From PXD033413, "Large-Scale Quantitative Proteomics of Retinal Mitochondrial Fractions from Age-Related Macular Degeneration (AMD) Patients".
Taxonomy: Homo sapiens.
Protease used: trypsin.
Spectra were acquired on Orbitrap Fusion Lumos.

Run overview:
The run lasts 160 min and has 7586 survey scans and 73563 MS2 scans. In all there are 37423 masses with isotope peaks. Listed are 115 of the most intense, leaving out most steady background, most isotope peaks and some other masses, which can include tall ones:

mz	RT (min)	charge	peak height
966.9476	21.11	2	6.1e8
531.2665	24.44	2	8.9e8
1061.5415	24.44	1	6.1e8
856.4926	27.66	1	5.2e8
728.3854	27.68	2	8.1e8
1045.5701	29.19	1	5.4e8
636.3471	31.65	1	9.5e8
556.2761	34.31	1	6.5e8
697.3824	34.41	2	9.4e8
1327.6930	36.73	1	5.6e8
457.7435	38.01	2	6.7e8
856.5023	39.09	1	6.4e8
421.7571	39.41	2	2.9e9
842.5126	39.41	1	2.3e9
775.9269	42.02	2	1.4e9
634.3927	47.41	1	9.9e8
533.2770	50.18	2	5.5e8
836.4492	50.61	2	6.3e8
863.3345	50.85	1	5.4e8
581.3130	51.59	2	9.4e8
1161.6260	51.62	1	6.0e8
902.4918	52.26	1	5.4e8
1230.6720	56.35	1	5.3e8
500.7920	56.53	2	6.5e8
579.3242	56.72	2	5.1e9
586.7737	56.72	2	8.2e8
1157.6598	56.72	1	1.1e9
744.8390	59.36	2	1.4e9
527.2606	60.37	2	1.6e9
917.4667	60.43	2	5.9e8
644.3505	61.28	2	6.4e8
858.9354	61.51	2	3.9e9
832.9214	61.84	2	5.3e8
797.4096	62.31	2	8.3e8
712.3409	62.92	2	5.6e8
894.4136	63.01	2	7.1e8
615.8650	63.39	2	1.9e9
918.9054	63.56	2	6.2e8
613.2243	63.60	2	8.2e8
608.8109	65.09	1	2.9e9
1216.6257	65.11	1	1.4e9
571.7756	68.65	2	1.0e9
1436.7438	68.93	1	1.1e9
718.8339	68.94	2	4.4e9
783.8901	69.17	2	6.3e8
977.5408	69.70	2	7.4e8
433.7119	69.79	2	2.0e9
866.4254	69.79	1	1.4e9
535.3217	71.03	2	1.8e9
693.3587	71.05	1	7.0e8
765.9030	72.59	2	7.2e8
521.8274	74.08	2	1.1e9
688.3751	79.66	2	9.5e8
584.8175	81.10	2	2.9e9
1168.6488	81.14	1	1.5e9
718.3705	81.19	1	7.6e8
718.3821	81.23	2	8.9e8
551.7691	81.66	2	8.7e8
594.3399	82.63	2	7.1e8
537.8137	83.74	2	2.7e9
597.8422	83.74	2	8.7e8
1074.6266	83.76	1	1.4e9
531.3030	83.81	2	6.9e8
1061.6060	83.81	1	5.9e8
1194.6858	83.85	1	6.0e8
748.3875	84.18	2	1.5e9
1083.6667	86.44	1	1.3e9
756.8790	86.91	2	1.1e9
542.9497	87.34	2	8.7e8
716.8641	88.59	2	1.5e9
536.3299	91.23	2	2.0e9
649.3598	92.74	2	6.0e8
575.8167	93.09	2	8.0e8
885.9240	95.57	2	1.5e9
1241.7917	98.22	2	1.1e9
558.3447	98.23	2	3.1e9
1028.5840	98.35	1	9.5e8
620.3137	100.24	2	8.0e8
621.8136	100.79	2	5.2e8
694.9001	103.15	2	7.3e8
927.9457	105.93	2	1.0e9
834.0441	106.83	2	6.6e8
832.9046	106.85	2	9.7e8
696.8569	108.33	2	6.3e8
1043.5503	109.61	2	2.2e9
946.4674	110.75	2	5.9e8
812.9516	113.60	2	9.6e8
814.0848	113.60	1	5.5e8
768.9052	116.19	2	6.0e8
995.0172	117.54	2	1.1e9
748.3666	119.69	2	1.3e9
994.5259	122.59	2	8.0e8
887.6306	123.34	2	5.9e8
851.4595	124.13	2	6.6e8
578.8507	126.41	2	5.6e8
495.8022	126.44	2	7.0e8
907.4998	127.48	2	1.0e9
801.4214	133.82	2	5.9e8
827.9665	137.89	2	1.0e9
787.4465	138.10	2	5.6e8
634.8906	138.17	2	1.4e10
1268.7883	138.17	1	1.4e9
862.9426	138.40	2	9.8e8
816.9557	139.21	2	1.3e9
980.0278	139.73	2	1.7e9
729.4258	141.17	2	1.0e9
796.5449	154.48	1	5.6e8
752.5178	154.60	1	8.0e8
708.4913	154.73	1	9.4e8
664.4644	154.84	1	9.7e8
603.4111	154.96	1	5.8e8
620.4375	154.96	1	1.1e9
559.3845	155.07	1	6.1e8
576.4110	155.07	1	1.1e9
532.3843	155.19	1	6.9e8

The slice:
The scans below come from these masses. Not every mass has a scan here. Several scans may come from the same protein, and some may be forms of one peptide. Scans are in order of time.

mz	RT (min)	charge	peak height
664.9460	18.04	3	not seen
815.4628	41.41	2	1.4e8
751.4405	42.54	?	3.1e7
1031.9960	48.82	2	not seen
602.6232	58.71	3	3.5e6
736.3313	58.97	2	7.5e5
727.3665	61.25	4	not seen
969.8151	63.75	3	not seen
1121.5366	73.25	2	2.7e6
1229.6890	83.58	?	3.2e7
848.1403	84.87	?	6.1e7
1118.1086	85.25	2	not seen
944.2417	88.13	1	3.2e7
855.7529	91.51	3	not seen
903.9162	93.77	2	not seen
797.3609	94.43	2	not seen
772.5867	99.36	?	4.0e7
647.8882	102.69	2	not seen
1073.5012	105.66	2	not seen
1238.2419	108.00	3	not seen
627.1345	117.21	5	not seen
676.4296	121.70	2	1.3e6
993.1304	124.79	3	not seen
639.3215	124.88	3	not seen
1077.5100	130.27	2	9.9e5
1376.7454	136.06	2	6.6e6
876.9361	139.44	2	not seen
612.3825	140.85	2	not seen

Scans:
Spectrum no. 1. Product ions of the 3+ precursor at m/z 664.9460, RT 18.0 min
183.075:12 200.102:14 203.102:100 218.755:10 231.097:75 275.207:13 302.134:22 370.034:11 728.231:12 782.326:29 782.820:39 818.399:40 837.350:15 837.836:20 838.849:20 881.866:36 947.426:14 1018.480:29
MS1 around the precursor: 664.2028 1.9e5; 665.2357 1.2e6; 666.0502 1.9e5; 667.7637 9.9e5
Candidate: TEAQGEEDDAEGQDQDKK
Estimated probability: 0.90
Source protein: Isoform 5 of AP-3 complex subunit delta-1 (AP3D1, O14617-5) (or a close relative)
Annotated peaks:
* 275.207 = y2 +KK
* 818.399 = y7
* 1018.480 = y9 +AE
* 782.326 = y14^2
* 881.866 = y16^2 +AQ
* 231.097 = b2 +TE
* 302.134 = b3 +A
* 837.350 = y15-18^2
* 837.836 = y15-17^2
* 203.102 = a2
* 200.102 = internal AQ
* 782.820 = y14^2 M+1

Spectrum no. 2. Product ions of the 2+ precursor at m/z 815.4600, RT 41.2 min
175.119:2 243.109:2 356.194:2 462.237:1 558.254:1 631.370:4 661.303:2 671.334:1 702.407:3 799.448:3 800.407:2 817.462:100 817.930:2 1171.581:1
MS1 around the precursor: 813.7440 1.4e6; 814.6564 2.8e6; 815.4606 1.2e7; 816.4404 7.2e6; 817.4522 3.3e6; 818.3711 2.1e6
Candidate: not identified

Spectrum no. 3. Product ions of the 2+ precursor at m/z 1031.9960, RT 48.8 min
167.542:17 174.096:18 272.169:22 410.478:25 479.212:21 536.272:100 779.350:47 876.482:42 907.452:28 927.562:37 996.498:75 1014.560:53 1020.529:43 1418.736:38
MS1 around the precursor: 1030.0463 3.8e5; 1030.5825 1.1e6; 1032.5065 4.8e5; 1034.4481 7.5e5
Candidate: NETGGGEGIEVLKNEPYEK
Estimated probability: 0.90
Source protein: Phosphatidylinositol transfer protein beta isoform (PITPNB, P48739)
Annotated peaks:
* 536.272 = y4
* 779.350 = y6 +NE
* 907.452 = y7 +K
* 1020.529 = y8 +L
* 1418.736 = y12

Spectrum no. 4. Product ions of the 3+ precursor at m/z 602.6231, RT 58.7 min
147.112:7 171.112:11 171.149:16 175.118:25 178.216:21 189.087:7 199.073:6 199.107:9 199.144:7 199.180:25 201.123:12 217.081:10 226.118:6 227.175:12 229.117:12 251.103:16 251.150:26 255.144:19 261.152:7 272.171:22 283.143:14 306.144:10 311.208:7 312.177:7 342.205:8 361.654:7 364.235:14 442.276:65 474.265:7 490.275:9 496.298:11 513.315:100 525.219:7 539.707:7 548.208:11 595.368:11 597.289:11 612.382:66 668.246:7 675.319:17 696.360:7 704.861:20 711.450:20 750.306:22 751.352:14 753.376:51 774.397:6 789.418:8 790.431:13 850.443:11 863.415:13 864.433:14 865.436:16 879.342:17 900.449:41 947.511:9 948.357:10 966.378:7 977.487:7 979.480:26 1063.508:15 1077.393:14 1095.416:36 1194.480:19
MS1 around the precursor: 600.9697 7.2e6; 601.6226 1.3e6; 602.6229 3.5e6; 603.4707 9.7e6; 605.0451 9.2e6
Candidate: GQD[Dehydrated]HC[Carbamidomethyl]GIESEVVAGIPR
Estimated probability: 0.80
Also possible: GQDHC[Carbamidomethyl]GIE[Dehydrated]SEVVAGIPR, probability 0.05; anything else, probability 0.15
Positional isomers that this scan does not fully resolve.
Source protein: Cathepsin B (CTSB, P07858)
Annotated peaks for the leading candidate:
* 175.118 = y1 +R
* 272.171 = y2 +P
* 442.276 = y4 +GI
* 513.315 = y5 +A
* 612.382 = y6 +V
* 711.450 = y7 +V
* 750.306 = b7
* 879.342 = b8 +E
* 966.378 = b9 +S
* 1095.416 = b10 +E
* 548.208 = b10^2
* 1194.480 = b11 +V
* 255.144 = y2-17
* 753.376 = y14-18^2
* 948.357 = b9-18
* 1077.393 = b10-18
* 171.112 = internal GI
* 171.149 = internal VV-28
* 189.087 = internal ES-28
* 199.073 = internal ES-18
* 199.144 = internal VV
* 201.123 = internal EV-28
* 217.081 = internal ES
* 229.117 = internal EV

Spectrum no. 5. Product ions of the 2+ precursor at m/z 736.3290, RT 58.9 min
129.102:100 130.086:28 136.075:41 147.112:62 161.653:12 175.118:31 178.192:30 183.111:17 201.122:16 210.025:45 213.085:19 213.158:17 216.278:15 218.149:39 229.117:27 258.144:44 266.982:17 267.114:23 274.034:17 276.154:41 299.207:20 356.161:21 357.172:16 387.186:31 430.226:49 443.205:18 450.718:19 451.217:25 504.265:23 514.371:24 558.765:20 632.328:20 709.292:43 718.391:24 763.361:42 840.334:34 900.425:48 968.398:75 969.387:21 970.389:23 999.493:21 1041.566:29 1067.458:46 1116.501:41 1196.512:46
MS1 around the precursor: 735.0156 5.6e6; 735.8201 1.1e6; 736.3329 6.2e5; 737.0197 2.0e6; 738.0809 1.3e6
Candidate: C[Pyro-carbamidomethyl]VISEHMQVEEK
Estimated probability: 0.70
Also possible: anything else, probability 0.30
Source protein: Gasdermin-E (GSDME, O60443), if the peptide is right
Annotated peaks:
* 147.112 = y1 +K
* 276.154 = y2 +E
* 504.265 = y4 +VE
* 632.328 = y5 +Q
* 763.361 = y6 +M
* 900.425 = y7 +H
* 450.718 = y7^2
* 1116.501 = y9 +SE
* 356.161 = b3 +C[Pyro-carbamidomethyl]VI
* 443.205 = b4 +S
* 709.292 = b6 +EH
* 840.334 = b7 +M
* 968.398 = b8 +Q
* 1067.458 = b9 +V
* 1196.512 = b10 +E
* 129.102 = y1-18
* 130.086 = y1-17
* 258.144 = y2-18
* 387.186 = y3-18
* 183.111 = internal IS-18
* 201.122 = internal IS
* 213.158 = internal VI
* 229.117 = internal VE

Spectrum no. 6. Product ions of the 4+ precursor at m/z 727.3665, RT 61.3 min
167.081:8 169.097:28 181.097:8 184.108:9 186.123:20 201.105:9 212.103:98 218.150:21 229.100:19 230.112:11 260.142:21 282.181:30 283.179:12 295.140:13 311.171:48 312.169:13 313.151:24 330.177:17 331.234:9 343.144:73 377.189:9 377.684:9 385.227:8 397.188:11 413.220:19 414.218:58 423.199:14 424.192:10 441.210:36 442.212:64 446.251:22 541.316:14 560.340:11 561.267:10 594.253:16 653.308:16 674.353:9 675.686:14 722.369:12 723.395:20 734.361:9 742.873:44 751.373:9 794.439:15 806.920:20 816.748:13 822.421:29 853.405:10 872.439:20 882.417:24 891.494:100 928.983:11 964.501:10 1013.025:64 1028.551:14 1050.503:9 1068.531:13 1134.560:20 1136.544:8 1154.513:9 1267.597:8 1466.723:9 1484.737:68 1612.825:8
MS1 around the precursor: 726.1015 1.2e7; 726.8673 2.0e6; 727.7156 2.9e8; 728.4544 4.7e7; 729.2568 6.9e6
Candidate: MPNVPNTQPAIMKPTEEHPAYTQIAK
Estimated probability: 0.99
Source protein: Secretory carrier-associated membrane protein 1 (SCAMP1, O15126)
Annotated peaks:
* 218.150 = y2 +AK
* 331.234 = y3 +I
* 560.340 = y5 +TQ
* 794.439 = y7 +AY
* 891.494 = y8 +P
* 446.251 = y8^2
* 1028.551 = y9 +H
* 1484.737 = y13
* 742.873 = y13^2
* 1612.825 = y14 +K
* 806.920 = y14^2
* 872.439 = y15^2 +M
* 928.983 = y16^2 +I
* 964.501 = y17^2 +A
* 1013.025 = y18^2 +P
* 675.686 = y18^3
* 822.421 = y22^3
* 229.100 = b2 +MP
* 343.144 = b3 +N
* 442.212 = b4 +V
* 653.308 = b6 +PN
* 882.417 = b8 +TQ
* 1050.503 = b10 +PA
* 1466.723 = y13-18
* 734.361 = y13-17^2
* 201.105 = a2
* 414.218 = a4
* 169.097 = internal PA
* 184.108 = internal PN-28
* 212.103 = internal PN
* 230.112 = internal TQ
* 260.142 = internal MK
* 282.181 = internal PAI
* 295.140 = internal PNT-18
* 311.171 = internal PNV
* 313.151 = internal PNT
* 413.220 = internal PAIM
* 441.210 = internal PNTQ
* 541.316 = internal PAIMK
* 561.267 = internal PAYTQ
* 594.253 = internal PTEEH
* 674.353 = internal PAYTQI

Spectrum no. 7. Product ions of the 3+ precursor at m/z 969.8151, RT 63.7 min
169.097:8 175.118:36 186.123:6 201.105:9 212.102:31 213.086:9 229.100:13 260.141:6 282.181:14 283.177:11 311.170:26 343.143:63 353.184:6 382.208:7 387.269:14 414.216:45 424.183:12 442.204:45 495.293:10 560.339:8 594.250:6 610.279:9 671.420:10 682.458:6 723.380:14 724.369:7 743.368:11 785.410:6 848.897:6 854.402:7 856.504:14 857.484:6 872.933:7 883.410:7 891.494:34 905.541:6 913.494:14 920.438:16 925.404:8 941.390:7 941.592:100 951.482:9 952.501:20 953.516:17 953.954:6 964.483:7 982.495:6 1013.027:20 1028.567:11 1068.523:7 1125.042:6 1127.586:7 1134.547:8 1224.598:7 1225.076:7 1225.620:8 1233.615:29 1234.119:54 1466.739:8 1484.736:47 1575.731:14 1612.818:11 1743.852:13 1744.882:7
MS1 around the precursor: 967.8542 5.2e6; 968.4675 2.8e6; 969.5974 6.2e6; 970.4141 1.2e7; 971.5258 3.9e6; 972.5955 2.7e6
Compared with scan 6, this peptide measures about 0.99 Da heavier. Shared peaks include that scan's b4, y5, y8, y9, y13, y14, y17^2 and y18^2. Moved by the same mass: that scan's b8 to 883.410.
Candidate: MPNVPN[Deamidated]TQPAIMKPTEEHPAYTQIAK
Estimated probability: 0.95
Source protein: Secretory carrier-associated membrane protein 1 (SCAMP1, O15126)
Annotated peaks:
* 560.339 = y5
* 891.494 = y8 +PAY
* 1028.567 = y9 +H
* 1484.736 = y13
* 1612.818 = y14 +K
* 1743.852 = y15 +M
* 964.483 = y17^2 +AI
* 1013.027 = y18^2 +P
* 1127.586 = y20^2 +TQ
* 1233.615 = y22^2 +PN[Deamidated]
* 229.100 = b2 +MP
* 343.143 = b3 +N
* 442.204 = b4 +V
* 883.410 = b8
* 1225.076 = b22^2
* 1466.739 = y13-18
* 1224.598 = y22-18^2
* 201.105 = a2
* 414.216 = a4
* 282.181 = internal PAI
* 311.170 = internal PNV
* 594.250 = internal PTEEH
* 610.279 = internal PN[Deamidated]TQPA
* 1234.119 = y22^2 M+1

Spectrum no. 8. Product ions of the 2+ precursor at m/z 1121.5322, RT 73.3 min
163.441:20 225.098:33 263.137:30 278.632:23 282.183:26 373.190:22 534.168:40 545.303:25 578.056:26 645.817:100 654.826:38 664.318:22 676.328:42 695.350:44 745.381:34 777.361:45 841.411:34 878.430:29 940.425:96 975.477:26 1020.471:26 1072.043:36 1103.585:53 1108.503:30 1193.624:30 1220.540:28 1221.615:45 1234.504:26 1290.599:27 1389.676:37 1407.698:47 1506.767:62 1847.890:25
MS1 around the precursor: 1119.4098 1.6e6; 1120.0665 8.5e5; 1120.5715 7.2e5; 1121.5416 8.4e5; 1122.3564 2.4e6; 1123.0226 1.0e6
Candidate: HSASVGHTYPAISVVSTDDDLA
Estimated probability: 0.90
Source protein: Very low-density lipoprotein receptor (VLDLR, P98155)
Annotated peaks:
* 225.098 = b2 +HS
* 676.328 = b7
* 777.361 = b8 +T
* 940.425 = b9 +Y
* 1108.503 = b11 +PA
* 1221.615 = b12 +I
* 654.826 = b13^2 +S
* 1407.698 = b14 +V
* 1506.767 = b15 +V
* 1020.471 = b20^2
* 1290.599 = b13-18
* 645.817 = b13-18^2
* 1389.676 = b14-18
* 695.350 = b14-18^2
* 282.183 = internal PAI

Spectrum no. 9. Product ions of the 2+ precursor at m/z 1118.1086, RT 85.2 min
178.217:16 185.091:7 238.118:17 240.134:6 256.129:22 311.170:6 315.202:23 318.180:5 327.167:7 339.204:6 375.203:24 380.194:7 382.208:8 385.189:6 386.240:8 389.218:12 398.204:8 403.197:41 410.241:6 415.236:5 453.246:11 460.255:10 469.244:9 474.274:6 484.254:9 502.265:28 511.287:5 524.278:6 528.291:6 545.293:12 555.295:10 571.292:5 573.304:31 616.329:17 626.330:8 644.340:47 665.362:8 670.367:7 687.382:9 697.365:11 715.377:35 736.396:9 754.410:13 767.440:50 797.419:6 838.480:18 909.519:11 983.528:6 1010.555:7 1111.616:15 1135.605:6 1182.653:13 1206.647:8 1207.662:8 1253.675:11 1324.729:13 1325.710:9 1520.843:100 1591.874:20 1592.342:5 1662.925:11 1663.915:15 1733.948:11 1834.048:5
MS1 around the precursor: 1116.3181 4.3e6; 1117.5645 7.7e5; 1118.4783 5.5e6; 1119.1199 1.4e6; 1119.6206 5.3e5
Candidate: PSAFVAAAPVAAATTAAPAAAAAPAK
Estimated probability: 0.98
Source protein: Large ribosomal subunit protein uL10 (RPLP0, P05388)
Annotated peaks:
* 315.202 = y3 +PAK
* 386.240 = y4 +A
* 767.440 = y9
* 838.480 = y10 +A
* 909.519 = y11 +A
* 1010.555 = y12 +T
* 1111.616 = y13 +T
* 1182.653 = y14 +A
* 1253.675 = y15 +A
* 1324.729 = y16 +A
* 1520.843 = y18 +PV
* 1591.874 = y19 +A
* 1662.925 = y20 +A
* 1733.948 = y21 +A
* 185.091 = b2 +PS
* 256.129 = b3 +A
* 403.197 = b4 +F
* 502.265 = b5 +V
* 573.304 = b6 +A
* 644.340 = b7 +A
* 715.377 = b8 +A
* 511.287 = y6-17
* 238.118 = b3-18
* 385.189 = b4-18
* 484.254 = b5-18
* 555.295 = b6-18
* 626.330 = b7-18
* 697.365 = b8-18
* 1207.662 = b14-18
* 375.203 = a4
* 474.274 = a5
* 687.382 = a8
* 240.134 = internal AAP
* 311.170 = internal AAAP
* 318.180 = internal AFV
* 339.204 = internal AAPV
* 382.208 = internal PAAAA
* 389.218 = internal AFVA
* 410.241 = internal PVAAA
* 453.246 = internal PAAAAA
* 1663.915 = y20 M+1

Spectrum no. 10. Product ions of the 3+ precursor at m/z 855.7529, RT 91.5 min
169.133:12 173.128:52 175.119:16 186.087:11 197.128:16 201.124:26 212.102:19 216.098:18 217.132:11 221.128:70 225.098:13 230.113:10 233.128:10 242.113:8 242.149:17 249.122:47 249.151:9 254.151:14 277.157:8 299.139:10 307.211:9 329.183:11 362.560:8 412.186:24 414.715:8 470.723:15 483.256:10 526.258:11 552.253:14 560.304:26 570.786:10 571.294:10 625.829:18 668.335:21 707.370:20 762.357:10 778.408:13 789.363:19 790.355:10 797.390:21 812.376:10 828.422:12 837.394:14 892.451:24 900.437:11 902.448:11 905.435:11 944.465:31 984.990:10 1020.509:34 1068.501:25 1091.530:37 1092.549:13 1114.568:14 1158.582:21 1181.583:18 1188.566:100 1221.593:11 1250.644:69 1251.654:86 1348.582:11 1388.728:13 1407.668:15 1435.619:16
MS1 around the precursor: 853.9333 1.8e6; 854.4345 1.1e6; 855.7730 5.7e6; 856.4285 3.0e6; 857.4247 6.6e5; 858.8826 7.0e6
Candidate: TVQTAAANAASTAASSAAQNAFKGN[Deamidated]QI
Estimated probability: 0.85
Also possible: anything else, probability 0.15
Source protein: Secretory carrier-associated membrane protein 1 (SCAMP1, O15126)
Annotated peaks:
* 560.304 = y5
* 707.370 = y6 +F
* 778.408 = y7 +A
* 892.451 = y8 +N
* 1020.509 = y9 +Q
* 1091.530 = y10 +A
* 1407.668 = y14
* 1068.501 = y23^2
* 201.124 = b2 +TV
* 329.183 = b3 +Q
* 828.422 = b9
* 1158.582 = b13
* 242.149 = y2-18
* 483.256 = b5-18
* 173.128 = a2
* 212.102 = internal AAS-18
* 230.113 = internal AAS

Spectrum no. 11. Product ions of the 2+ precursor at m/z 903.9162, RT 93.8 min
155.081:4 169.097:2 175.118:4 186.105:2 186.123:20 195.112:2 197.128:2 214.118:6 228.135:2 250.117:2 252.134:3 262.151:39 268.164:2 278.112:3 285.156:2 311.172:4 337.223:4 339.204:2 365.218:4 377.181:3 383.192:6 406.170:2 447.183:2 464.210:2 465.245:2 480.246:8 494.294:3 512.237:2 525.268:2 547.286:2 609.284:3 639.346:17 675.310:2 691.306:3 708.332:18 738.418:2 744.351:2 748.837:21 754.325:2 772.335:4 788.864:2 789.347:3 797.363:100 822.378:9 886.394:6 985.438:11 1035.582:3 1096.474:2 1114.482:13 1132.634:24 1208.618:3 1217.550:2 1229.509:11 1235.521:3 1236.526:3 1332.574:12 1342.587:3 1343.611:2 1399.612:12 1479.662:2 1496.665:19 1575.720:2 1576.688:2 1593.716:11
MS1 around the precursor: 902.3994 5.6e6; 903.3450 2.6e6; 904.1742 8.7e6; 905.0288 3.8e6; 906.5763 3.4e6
Candidate: NVPPGLDEYNPFSDSR
Estimated probability: 0.99
Source protein: Secretory carrier-associated membrane protein 1 (SCAMP1, O15126)
Annotated peaks:
* 175.118 = y1 +R
* 262.151 = y2 +S
* 377.181 = y3 +D
* 464.210 = y4 +S
* 708.332 = y6 +PF
* 822.378 = y7 +N
* 985.438 = y8 +Y
* 1114.482 = y9 +E
* 1229.509 = y10 +D
* 1342.587 = y11 +L
* 1399.612 = y12 +G
* 1496.665 = y13 +P
* 748.837 = y13^2
* 1593.716 = y14 +P
* 797.363 = y14^2
* 214.118 = b2 +NV
* 311.172 = b3 +P
* 465.245 = b5 +PG
* 447.183 = y4-17
* 691.306 = y6-17
* 1096.474 = y9-18
* 1575.720 = y14-18
* 1576.688 = y14-17
* 186.123 = a2
* 155.081 = internal PG
* 195.112 = internal PP
* 197.128 = internal VP
* 250.117 = internal YN-28
* 252.134 = internal PPG
* 268.164 = internal PGL
* 278.112 = internal YN
* 365.218 = internal PPGL
* 383.192 = internal PGLD
* 480.246 = internal PPGLD
* 512.237 = internal PGLDE
* 609.284 = internal PPGLDE

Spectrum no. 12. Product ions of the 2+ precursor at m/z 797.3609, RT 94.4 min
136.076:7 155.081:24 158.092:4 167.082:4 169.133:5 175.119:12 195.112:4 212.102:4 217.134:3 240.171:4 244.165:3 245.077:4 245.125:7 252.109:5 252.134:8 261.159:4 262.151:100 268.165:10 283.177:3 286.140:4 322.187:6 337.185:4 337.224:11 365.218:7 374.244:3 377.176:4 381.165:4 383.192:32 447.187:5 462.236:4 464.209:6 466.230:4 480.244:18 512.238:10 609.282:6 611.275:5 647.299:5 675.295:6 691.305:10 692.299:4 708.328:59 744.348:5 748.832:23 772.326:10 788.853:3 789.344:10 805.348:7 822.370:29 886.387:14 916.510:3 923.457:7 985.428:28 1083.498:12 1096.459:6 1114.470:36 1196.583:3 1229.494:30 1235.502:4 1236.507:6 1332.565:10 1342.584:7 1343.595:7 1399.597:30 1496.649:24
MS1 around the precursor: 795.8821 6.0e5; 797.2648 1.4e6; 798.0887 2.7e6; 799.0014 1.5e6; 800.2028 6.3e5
Compared with scan 11, the neutral mass is about 213.11 Da lighter. The peaks in common include scan 11's y7, y8, y9, y10, y11, y12, y13 and y13^2. Moved by the same mass: that scan's b5 to 252.134 (b3 here).
Candidate: PPGLDEYNPFSDSR
Estimated probability: 0.99
Source protein: Secretory carrier-associated membrane protein 1 (SCAMP1, O15126)
Annotated peaks:
* 175.119 = y1 +R
* 262.151 = y2 +S
* 377.176 = y3 +D
* 464.209 = y4 +S
* 611.275 = y5 +F
* 708.328 = y6 +P
* 822.370 = y7 +N
* 985.428 = y8 +Y
* 1114.470 = y9 +E
* 1229.494 = y10 +D
* 1342.584 = y11 +L
* 1399.597 = y12 +G
* 1496.649 = y13 +P
* 748.832 = y13^2
* 195.112 = b2 +PP
* 252.134 = b3 +G
* 365.218 = b4 +L
* 480.244 = b5 +D
* 609.282 = b6 +E
* 886.387 = b8 +YN
* 1332.565 = b12
* 158.092 = y1-17
* 245.125 = y2-17
* 447.187 = y4-17
* 691.305 = y6-17
* 805.348 = y7-17
* 1096.459 = y9-18
* 462.236 = b5-18
* 337.224 = a4
* 788.853 = prec-17^2
* 155.081 = internal PG
* 212.102 = internal NP
* 245.077 = internal DE
* 268.165 = internal PGL
* 286.140 = internal GLD
* 383.192 = internal PGLD
* 675.295 = internal PGLDEY
* 136.076 = immonium Y
* 1343.595 = y11 M+1

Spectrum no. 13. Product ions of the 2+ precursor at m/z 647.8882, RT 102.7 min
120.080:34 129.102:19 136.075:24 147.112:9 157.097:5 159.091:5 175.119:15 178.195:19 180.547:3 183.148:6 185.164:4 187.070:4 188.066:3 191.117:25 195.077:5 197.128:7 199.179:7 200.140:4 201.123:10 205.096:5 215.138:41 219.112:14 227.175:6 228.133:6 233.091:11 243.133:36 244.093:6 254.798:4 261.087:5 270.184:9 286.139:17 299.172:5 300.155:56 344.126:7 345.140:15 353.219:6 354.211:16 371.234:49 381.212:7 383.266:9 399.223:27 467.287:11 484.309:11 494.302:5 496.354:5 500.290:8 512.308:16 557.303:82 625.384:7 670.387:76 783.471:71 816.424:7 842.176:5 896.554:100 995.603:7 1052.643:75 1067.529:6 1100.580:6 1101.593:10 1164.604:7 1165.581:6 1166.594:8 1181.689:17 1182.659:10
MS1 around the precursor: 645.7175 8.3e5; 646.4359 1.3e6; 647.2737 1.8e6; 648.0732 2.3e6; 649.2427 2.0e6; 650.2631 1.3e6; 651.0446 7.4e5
Candidate: IEGVLLLGEPVR
Estimated probability: 0.99
Source protein: Haloacid dehalogenase-like hydrolase domain-containing 5 (HDHD5, Q9BXW7)
Annotated peaks:
* 175.119 = y1 +R
* 557.303 = y5
* 670.387 = y6 +L
* 783.471 = y7 +L
* 896.554 = y8 +L
* 1052.643 = y10 +GV
* 1181.689 = y11 +E
* 243.133 = b2 +IE
* 300.155 = b3 +G
* 399.223 = b4 +V
* 512.308 = b5 +L
* 354.211 = y3-17
* 381.212 = b4-18
* 215.138 = a2
* 484.309 = a5
* 129.102 = internal GV-28
* 157.097 = internal GV
* 187.070 = internal EG
* 197.128 = internal PV
* 199.179 = internal LL-28
* 227.175 = internal LL
* 286.139 = internal EGV
* 383.266 = internal GVLL

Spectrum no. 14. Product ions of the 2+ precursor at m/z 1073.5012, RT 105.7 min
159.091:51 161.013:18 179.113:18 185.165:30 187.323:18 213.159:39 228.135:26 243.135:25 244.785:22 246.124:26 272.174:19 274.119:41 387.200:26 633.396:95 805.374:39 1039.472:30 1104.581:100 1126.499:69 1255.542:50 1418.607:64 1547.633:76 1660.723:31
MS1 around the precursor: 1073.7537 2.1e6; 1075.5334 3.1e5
Candidate: IVSWLEYESSFSNEEAQK
Estimated probability: 0.90
Source protein: Peptidyl-prolyl cis-trans isomerase FKBP4 (FKBP4, Q02790)
Annotated peaks:
* 805.374 = y7
* 1039.472 = y9 +SF
* 1126.499 = y10 +S
* 1255.542 = y11 +E
* 1418.607 = y12 +Y
* 1547.633 = y13 +E
* 1660.723 = y14 +L
* 213.159 = b2 +IV
* 185.165 = a2
* 243.135 = internal LE
* 246.124 = internal SW-28
* 274.119 = internal SW
* 387.200 = internal SWL
* 159.091 = immonium W

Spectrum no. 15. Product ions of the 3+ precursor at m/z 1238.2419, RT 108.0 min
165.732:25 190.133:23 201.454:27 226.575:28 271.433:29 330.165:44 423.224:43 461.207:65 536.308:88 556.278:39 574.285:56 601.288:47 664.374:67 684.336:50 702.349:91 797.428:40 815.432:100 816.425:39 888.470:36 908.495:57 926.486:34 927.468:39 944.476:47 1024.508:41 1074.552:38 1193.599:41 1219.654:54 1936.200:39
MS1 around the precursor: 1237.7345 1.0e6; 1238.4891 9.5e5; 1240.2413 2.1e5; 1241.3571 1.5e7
Candidate: unknown

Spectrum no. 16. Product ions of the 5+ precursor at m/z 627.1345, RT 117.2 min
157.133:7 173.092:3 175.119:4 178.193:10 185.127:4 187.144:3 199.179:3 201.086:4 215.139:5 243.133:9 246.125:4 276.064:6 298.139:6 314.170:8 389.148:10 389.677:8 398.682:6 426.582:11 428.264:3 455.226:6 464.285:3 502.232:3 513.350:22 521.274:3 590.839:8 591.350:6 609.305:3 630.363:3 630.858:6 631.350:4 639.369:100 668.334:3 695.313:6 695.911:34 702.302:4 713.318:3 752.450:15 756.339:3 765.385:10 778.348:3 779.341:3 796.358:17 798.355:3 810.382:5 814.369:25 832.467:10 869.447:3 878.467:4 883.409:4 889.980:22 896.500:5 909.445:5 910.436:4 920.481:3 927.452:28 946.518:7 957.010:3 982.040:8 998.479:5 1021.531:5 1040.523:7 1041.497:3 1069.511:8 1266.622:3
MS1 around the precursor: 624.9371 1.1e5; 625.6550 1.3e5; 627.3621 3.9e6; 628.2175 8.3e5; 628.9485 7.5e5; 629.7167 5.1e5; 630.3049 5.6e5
Candidate: KD[Dehydrated]GNASGTTLLEALDC[Carbamidomethyl]ILPPTRPTDKPLR
Estimated probability: 0.50
Also possible: KDGNASGT[Dehydrated]TLLEALDC[Carbamidomethyl]ILPPTRPTDKPLR, probability 0.20; KDGNAS[Dehydrated]GTTLLEALDC[Carbamidomethyl]ILPPTRPTDKPLR, probability 0.15; anything else, probability 0.15
Positional isomers that this scan does not fully resolve.
Source protein: Elongation factor 1-alpha 1 (EEF1A1, P68104) (or a close relative), if the peptide is right
Annotated peaks for the leading candidate:
* 175.119 = y1 +R
* 513.350 = y4 +KPL
* 590.839 = y10^2
* 639.369 = y11^2 +P
* 426.582 = y11^3
* 695.911 = y12^2 +L
* 752.450 = y13^2 +I
* 832.467 = y14^2 +C[Carbamidomethyl]
* 889.980 = y15^2 +D
* 946.518 = y16^2 +L
* 631.350 = y16^3
* 982.040 = y17^2 +A
* 713.318 = b8
* 814.369 = b9 +T
* 927.452 = b10 +L
* 1040.523 = b11 +L
* 630.363 = y11-18^2
* 630.858 = y11-17^2
* 695.313 = b8-18
* 796.358 = b9-18
* 398.682 = b9-18^2
* 909.445 = b10-18
* 455.226 = b10-18^2
* 157.133 = internal AL-28
* 173.092 = internal EA-28
* 185.127 = internal AL
* 187.144 = internal TL-28
* 201.086 = internal EA
* 215.139 = internal TL
* 243.133 = internal LE
* 276.064 = internal DC[Carbamidomethyl]
* 314.170 = internal LEA
* 389.148 = internal LDC[Carbamidomethyl]
* 502.232 = internal LDC[Carbamidomethyl]I
* 668.334 = internal PTRPTD

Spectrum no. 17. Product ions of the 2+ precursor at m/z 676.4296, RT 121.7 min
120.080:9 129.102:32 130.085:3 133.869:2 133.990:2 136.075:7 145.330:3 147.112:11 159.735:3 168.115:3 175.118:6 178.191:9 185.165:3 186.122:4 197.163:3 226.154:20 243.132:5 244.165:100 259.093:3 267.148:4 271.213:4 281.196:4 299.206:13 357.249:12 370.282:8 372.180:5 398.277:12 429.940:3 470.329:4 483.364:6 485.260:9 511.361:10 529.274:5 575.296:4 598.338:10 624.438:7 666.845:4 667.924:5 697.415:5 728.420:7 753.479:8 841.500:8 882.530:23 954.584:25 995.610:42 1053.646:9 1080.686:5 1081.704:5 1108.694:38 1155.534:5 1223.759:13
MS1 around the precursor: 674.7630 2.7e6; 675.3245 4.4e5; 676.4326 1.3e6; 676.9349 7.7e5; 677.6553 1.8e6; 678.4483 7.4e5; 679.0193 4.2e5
Candidate: KGIVLLEELLPK
Estimated probability: 0.99
Source protein: Mitochondrial fission 1 protein (FIS1, Q9Y3D6)
Annotated peaks:
* 147.112 = y1 +K
* 244.165 = y2 +P
* 357.249 = y3 +L
* 470.329 = y4 +L
* 728.420 = y6 +EE
* 841.500 = y7 +L
* 954.584 = y8 +L
* 1053.646 = y9 +V
* 1223.759 = y11 +GI
* 186.122 = b2 +KG
* 299.206 = b3 +I
* 398.277 = b4 +V
* 511.361 = b5 +L
* 624.438 = b6 +L
* 753.479 = b7 +E
* 882.530 = b8 +E
* 995.610 = b9 +L
* 1108.694 = b10 +L
* 129.102 = y1-18
* 130.085 = y1-17
* 226.154 = y2-18
* 168.115 = b2-18
* 281.196 = b3-18
* 271.213 = a3
* 370.282 = a4
* 483.364 = a5
* 667.924 = prec-17^2
* 243.132 = internal LE
* 259.093 = internal EE
* 485.260 = internal LLEE

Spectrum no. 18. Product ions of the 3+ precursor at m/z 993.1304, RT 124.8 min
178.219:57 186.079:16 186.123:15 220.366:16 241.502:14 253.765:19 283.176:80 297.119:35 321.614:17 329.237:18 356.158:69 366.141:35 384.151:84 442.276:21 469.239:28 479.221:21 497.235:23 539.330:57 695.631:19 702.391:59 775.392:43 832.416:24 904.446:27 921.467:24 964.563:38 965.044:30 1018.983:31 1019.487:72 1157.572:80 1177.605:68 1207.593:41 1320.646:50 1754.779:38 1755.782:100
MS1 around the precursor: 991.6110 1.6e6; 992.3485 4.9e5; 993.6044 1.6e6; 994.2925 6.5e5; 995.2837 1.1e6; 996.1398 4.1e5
Candidate: SGD[Dehydrated]AAIVDMVPGKPMC[Carbamidomethyl]VESFSDYPPLGR
Estimated probability: 0.30
Also possible: S[Dehydrated]GDAAIVDMVPGKPMC[Carbamidomethyl]VESFSDYPPLGR, probability 0.10; anything else, probability 0.60
Positional isomers that this scan does not fully resolve.
Source protein: Elongation factor 1-alpha 1 (EEF1A1, P68104) (or a close relative), if the peptide is right
Annotated peaks for the leading candidate:
* 442.276 = y4
* 539.330 = y5 +P
* 702.391 = y6 +Y
* 904.446 = y8 +SD
* 1754.779 = y15
* 1018.983 = y18^2 +PGK
* 384.151 = b5
* 497.235 = b6 +I
* 1320.646 = b14
* 366.141 = b5-18
* 479.221 = b6-18
* 356.158 = a5
* 469.239 = a6
* 283.176 = internal PGK
* 297.119 = internal GD[Dehydrated]AA
* 1019.487 = y18^2 M+1

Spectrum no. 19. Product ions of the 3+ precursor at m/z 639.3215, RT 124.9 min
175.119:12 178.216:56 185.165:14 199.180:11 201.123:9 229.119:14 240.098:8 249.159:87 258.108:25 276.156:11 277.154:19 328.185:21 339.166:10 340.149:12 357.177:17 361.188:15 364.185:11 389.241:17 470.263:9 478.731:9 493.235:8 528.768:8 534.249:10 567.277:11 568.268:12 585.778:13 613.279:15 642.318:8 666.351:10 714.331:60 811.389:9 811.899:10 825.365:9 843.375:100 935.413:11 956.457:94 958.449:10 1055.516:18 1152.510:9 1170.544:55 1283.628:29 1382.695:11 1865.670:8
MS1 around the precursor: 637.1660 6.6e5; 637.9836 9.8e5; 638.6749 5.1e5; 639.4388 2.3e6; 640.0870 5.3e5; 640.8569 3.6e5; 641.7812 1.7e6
Candidate: YLQEVIDVLETD[Dehydrated]GHFR
Estimated probability: 0.80
Also possible: anything else, probability 0.20
Source protein: Nucleobindin-1 (NUCB1, Q02818), if the peptide is right
Annotated peaks:
* 175.119 = y1 +R
* 613.279 = y5
* 714.331 = y6 +T
* 843.375 = y7 +E
* 956.457 = y8 +L
* 478.731 = y8^2
* 1055.516 = y9 +V
* 1170.544 = y10 +D
* 585.778 = y10^2
* 1283.628 = y11 +I
* 642.318 = y11^2
* 1382.695 = y12 +V
* 277.154 = b2 +YL
* 534.249 = b4 +QE
* 825.365 = y7-18
* 811.389 = y14-18^2
* 811.899 = y14-17^2
* 249.159 = a2
* 201.123 = internal EV-28
* 229.119 = internal EV
* 240.098 = internal QE-18
* 258.108 = internal QE
* 328.185 = internal VID
* 339.166 = internal QEV-18
* 357.177 = internal QEV

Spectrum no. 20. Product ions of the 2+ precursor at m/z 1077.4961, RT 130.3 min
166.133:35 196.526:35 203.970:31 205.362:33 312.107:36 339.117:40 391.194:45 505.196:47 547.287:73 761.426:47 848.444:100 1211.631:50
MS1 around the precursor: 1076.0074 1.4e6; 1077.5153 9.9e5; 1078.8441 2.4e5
Candidate: FADDTYTESYISTIGVD[Dehydrated]FK
Estimated probability: 0.35
Also possible: anything else, probability 0.65
Source protein: Ras-related protein Rab-1A (RAB1A, P62820) (or a close relative), if the peptide is right
Annotated peaks:
* 391.194 = y3 +D[Dehydrated]FK
* 547.287 = y5 +GV
* 761.426 = y7 +TI
* 848.444 = y8 +S
* 1211.631 = y11 +SYI

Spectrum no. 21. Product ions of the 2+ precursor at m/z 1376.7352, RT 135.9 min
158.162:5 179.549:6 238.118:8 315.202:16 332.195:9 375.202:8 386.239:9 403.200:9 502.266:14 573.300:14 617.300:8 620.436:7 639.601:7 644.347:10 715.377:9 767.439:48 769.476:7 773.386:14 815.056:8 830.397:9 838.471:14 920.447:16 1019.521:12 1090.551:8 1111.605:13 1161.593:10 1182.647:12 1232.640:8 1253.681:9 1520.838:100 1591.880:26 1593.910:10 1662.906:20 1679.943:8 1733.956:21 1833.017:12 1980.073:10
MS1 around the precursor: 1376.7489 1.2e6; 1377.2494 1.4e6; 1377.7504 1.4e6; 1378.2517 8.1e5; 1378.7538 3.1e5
Against scan 9, this peptide measures about 517.25 Da heavier. Recurring here: scan 9's y10, y13, y14, y15, y18, y19, y20 and y21. Shifted by that mass: that scan's b3 to 773.386 (b8 here), b4 to 920.447 (b9 here), b5 to 1019.521 (b10 here), b6 to 1090.551 (b11 here), b7 to 1161.593 (b12 here).
Candidate: AFLADPSAFVAAAPVAAATTAAPAAAAAPAK
Estimated probability: 0.90
Source protein: Large ribosomal subunit protein uL10 (RPLP0, P05388)
Annotated peaks:
* 315.202 = y3 +PAK
* 386.239 = y4 +A
* 767.439 = y9
* 838.471 = y10 +A
* 1111.605 = y13 +TTA
* 1182.647 = y14 +A
* 1253.681 = y15 +A
* 1520.838 = y18 +PVA
* 1591.880 = y19 +A
* 1662.906 = y20 +A
* 1733.956 = y21 +A
* 1833.017 = y22 +V
* 1980.073 = y23 +F
* 332.195 = b3 +AFL
* 773.386 = b8
* 920.447 = b9 +F
* 1019.521 = b10 +V
* 1090.551 = b11 +A
* 1161.593 = b12 +A
* 1232.640 = b13 +A
* 502.266 = internal PSAFV
* 573.300 = internal PSAFVA

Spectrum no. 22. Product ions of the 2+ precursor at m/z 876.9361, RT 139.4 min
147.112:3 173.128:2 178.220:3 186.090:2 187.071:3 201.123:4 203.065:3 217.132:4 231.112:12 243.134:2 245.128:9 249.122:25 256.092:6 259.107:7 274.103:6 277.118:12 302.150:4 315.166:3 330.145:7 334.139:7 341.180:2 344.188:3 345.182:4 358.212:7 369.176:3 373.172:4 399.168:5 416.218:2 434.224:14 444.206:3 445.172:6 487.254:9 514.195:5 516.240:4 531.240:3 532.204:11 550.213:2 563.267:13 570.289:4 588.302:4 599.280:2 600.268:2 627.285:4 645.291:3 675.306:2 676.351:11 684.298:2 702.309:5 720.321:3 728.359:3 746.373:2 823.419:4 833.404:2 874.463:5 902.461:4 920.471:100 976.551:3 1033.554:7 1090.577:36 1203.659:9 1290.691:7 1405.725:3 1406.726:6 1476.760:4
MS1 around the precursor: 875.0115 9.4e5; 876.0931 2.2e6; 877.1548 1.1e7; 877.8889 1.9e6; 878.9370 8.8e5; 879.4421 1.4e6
Candidate: EFADSLGIPFLETS[Formyl]AK
Estimated probability: 0.80
Also possible: EFADSLGIPFLET[Formyl]SAK, probability 0.10
Positional isomers that this scan does not fully resolve.
Source protein: Ras-related protein Rab-1A (RAB1A, P62820) (or a close relative)
Annotated peaks for the leading candidate:
* 147.112 = y1 +K
* 434.224 = y4 +TS[Formyl]A
* 563.267 = y5 +E
* 676.351 = y6 +L
* 823.419 = y7 +F
* 920.471 = y8 +P
* 1033.554 = y9 +I
* 1090.577 = y10 +G
* 1203.659 = y11 +L
* 1290.691 = y12 +S
* 1405.725 = y13 +D
* 1476.760 = y14 +A
* 277.118 = b2 +EF
* 550.213 = b5 +ADS
* 720.321 = b7 +LG
* 833.404 = b8 +I
* 201.123 = y2-17
* 315.166 = y3-18
* 416.218 = y4-18
* 902.461 = y8-18
* 259.107 = b2-18
* 330.145 = b3-18
* 445.172 = b4-18
* 532.204 = b5-18
* 645.291 = b6-18
* 702.309 = b7-18
* 249.122 = a2
* 187.071 = internal AD
* 203.065 = internal DS
* 217.132 = internal PF-28
* 243.134 = internal LE
* 245.128 = internal PF
* 256.092 = internal ADS-18
* 274.103 = internal ADS
* 334.139 = internal FAD
* 358.212 = internal IPF
* 373.172 = internal DSLG
* 487.254 = internal PFLE
* 588.302 = internal PFLET

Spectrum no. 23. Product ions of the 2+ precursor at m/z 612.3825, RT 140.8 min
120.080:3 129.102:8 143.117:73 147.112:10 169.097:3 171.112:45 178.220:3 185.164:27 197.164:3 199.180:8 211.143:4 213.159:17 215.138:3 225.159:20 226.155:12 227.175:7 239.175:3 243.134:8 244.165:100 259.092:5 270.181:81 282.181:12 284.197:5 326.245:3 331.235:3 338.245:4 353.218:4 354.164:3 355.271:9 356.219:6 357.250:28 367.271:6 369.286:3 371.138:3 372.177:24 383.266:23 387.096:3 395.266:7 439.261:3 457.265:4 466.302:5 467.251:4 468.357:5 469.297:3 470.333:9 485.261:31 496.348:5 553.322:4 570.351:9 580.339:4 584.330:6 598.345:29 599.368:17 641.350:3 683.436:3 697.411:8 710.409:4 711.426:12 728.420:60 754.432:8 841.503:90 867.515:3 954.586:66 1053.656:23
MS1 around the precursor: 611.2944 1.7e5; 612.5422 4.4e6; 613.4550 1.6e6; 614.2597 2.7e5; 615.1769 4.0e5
Compared with scan 17, this peptide measures about 128.09 Da lighter. The peaks in common include scan 17's y1, y2, y3, y4, y6, y7, y8 and y9. Shifted by that mass: that scan's b3 to 171.112 (b2 here), b4 to 270.181 (b3 here), b5 to 383.266 (b4 here), b6 to 496.348 (b5 here), b8 to 754.432 (b7 here).
Candidate: GIVLLEELLPK
Estimated probability: 0.99
Source protein: Mitochondrial fission 1 protein (FIS1, Q9Y3D6)
Annotated peaks:
* 147.112 = y1 +K
* 244.165 = y2 +P
* 357.250 = y3 +L
* 470.333 = y4 +L
* 599.368 = y5 +E
* 728.420 = y6 +E
* 841.503 = y7 +L
* 954.586 = y8 +L
* 1053.656 = y9 +V
* 171.112 = b2 +GI
* 270.181 = b3 +V
* 383.266 = b4 +L
* 496.348 = b5 +L
* 754.432 = b7 +EE
* 867.515 = b8 +L
* 129.102 = y1-18
* 226.155 = y2-18
* 710.409 = y6-18
* 143.117 = a2
* 355.271 = a4
* 468.357 = a5
* 185.164 = internal IV-28
* 199.180 = internal LL-28
* 211.143 = internal LP
* 213.159 = internal IV
* 215.138 = internal LE-28
* 227.175 = internal LL
* 243.134 = internal LE
* 259.092 = internal EE
* 326.245 = internal IVL
* 354.164 = internal LEE-18
* 356.219 = internal LLE
* 372.177 = internal LEE
* 485.261 = internal LLEE

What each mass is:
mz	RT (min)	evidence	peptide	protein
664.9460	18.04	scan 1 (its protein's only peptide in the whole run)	TEAQGEEDDAEGQDQDKK	AP3D1 (or a close relative) (rests on one peptide)
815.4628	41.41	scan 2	unassigned	-
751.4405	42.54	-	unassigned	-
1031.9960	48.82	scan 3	NETGGGEGIEVLKNEPYEK	PITPNB
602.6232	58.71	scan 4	GQD[Dehydrated]HC[Carbamidomethyl]GIESEVVAGIPR (site uncertain)	CTSB
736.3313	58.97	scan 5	C[Pyro-carbamidomethyl]VISEHMQVEEK (uncertain)	GSDME, if the peptide is right
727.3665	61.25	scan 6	MPNVPNTQPAIMKPTEEHPAYTQIAK	SCAMP1
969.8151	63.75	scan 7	MPNVPN[Deamidated]TQPAIMKPTEEHPAYTQIAK	SCAMP1
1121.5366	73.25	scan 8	HSASVGHTYPAISVVSTDDDLA	VLDLR
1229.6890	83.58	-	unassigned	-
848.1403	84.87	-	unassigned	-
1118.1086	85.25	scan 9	PSAFVAAAPVAAATTAAPAAAAAPAK	RPLP0
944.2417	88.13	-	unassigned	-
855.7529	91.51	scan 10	TVQTAAANAASTAASSAAQNAFKGN[Deamidated]QI	SCAMP1
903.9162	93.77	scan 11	NVPPGLDEYNPFSDSR	SCAMP1
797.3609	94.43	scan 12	PPGLDEYNPFSDSR	SCAMP1
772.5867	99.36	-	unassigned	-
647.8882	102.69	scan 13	IEGVLLLGEPVR	HDHD5
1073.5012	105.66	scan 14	IVSWLEYESSFSNEEAQK	FKBP4
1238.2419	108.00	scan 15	unassigned	-
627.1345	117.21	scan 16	KD[Dehydrated]GNASGTTLLEALDC[Carbamidomethyl]ILPPTRPTDKPLR (only a guess)	EEF1A1 (or a close relative), if the peptide is right
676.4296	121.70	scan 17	KGIVLLEELLPK	FIS1
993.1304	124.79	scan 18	SGD[Dehydrated]AAIVDMVPGKPMC[Carbamidomethyl]VESFSDYPPLGR (only a guess)	EEF1A1 (or a close relative), if the peptide is right
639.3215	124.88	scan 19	YLQEVIDVLETD[Dehydrated]GHFR (uncertain)	NUCB1, if the peptide is right
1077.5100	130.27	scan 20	FADDTYTESYISTIGVD[Dehydrated]FK (only a guess)	RAB1A (or a close relative), if the peptide is right
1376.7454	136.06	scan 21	AFLADPSAFVAAAPVAAATTAAPAAAAAPAK	RPLP0
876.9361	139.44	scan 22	EFADSLGIPFLETS[Formyl]AK (site uncertain)	RAB1A (or a close relative)
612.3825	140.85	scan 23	GIVLLEELLPK	FIS1

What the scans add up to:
- Scans 6, 7, 10, 11 and 12: 4 peptides of Secretory carrier-associated membrane protein 1 (SCAMP1, O15126). These scans cover residues 29-44, 53-78 and 312-338 of its 338 residues.
- Scans 9 and 21: 2 peptides of Large ribosomal subunit protein uL10 (RPLP0, P05388). These scans cover residues 267-297 of its 317 residues.
- Scans 17 and 23: 2 peptides of Mitochondrial fission 1 protein (FIS1, Q9Y3D6). These scans cover residues 53-64 of its 152 residues.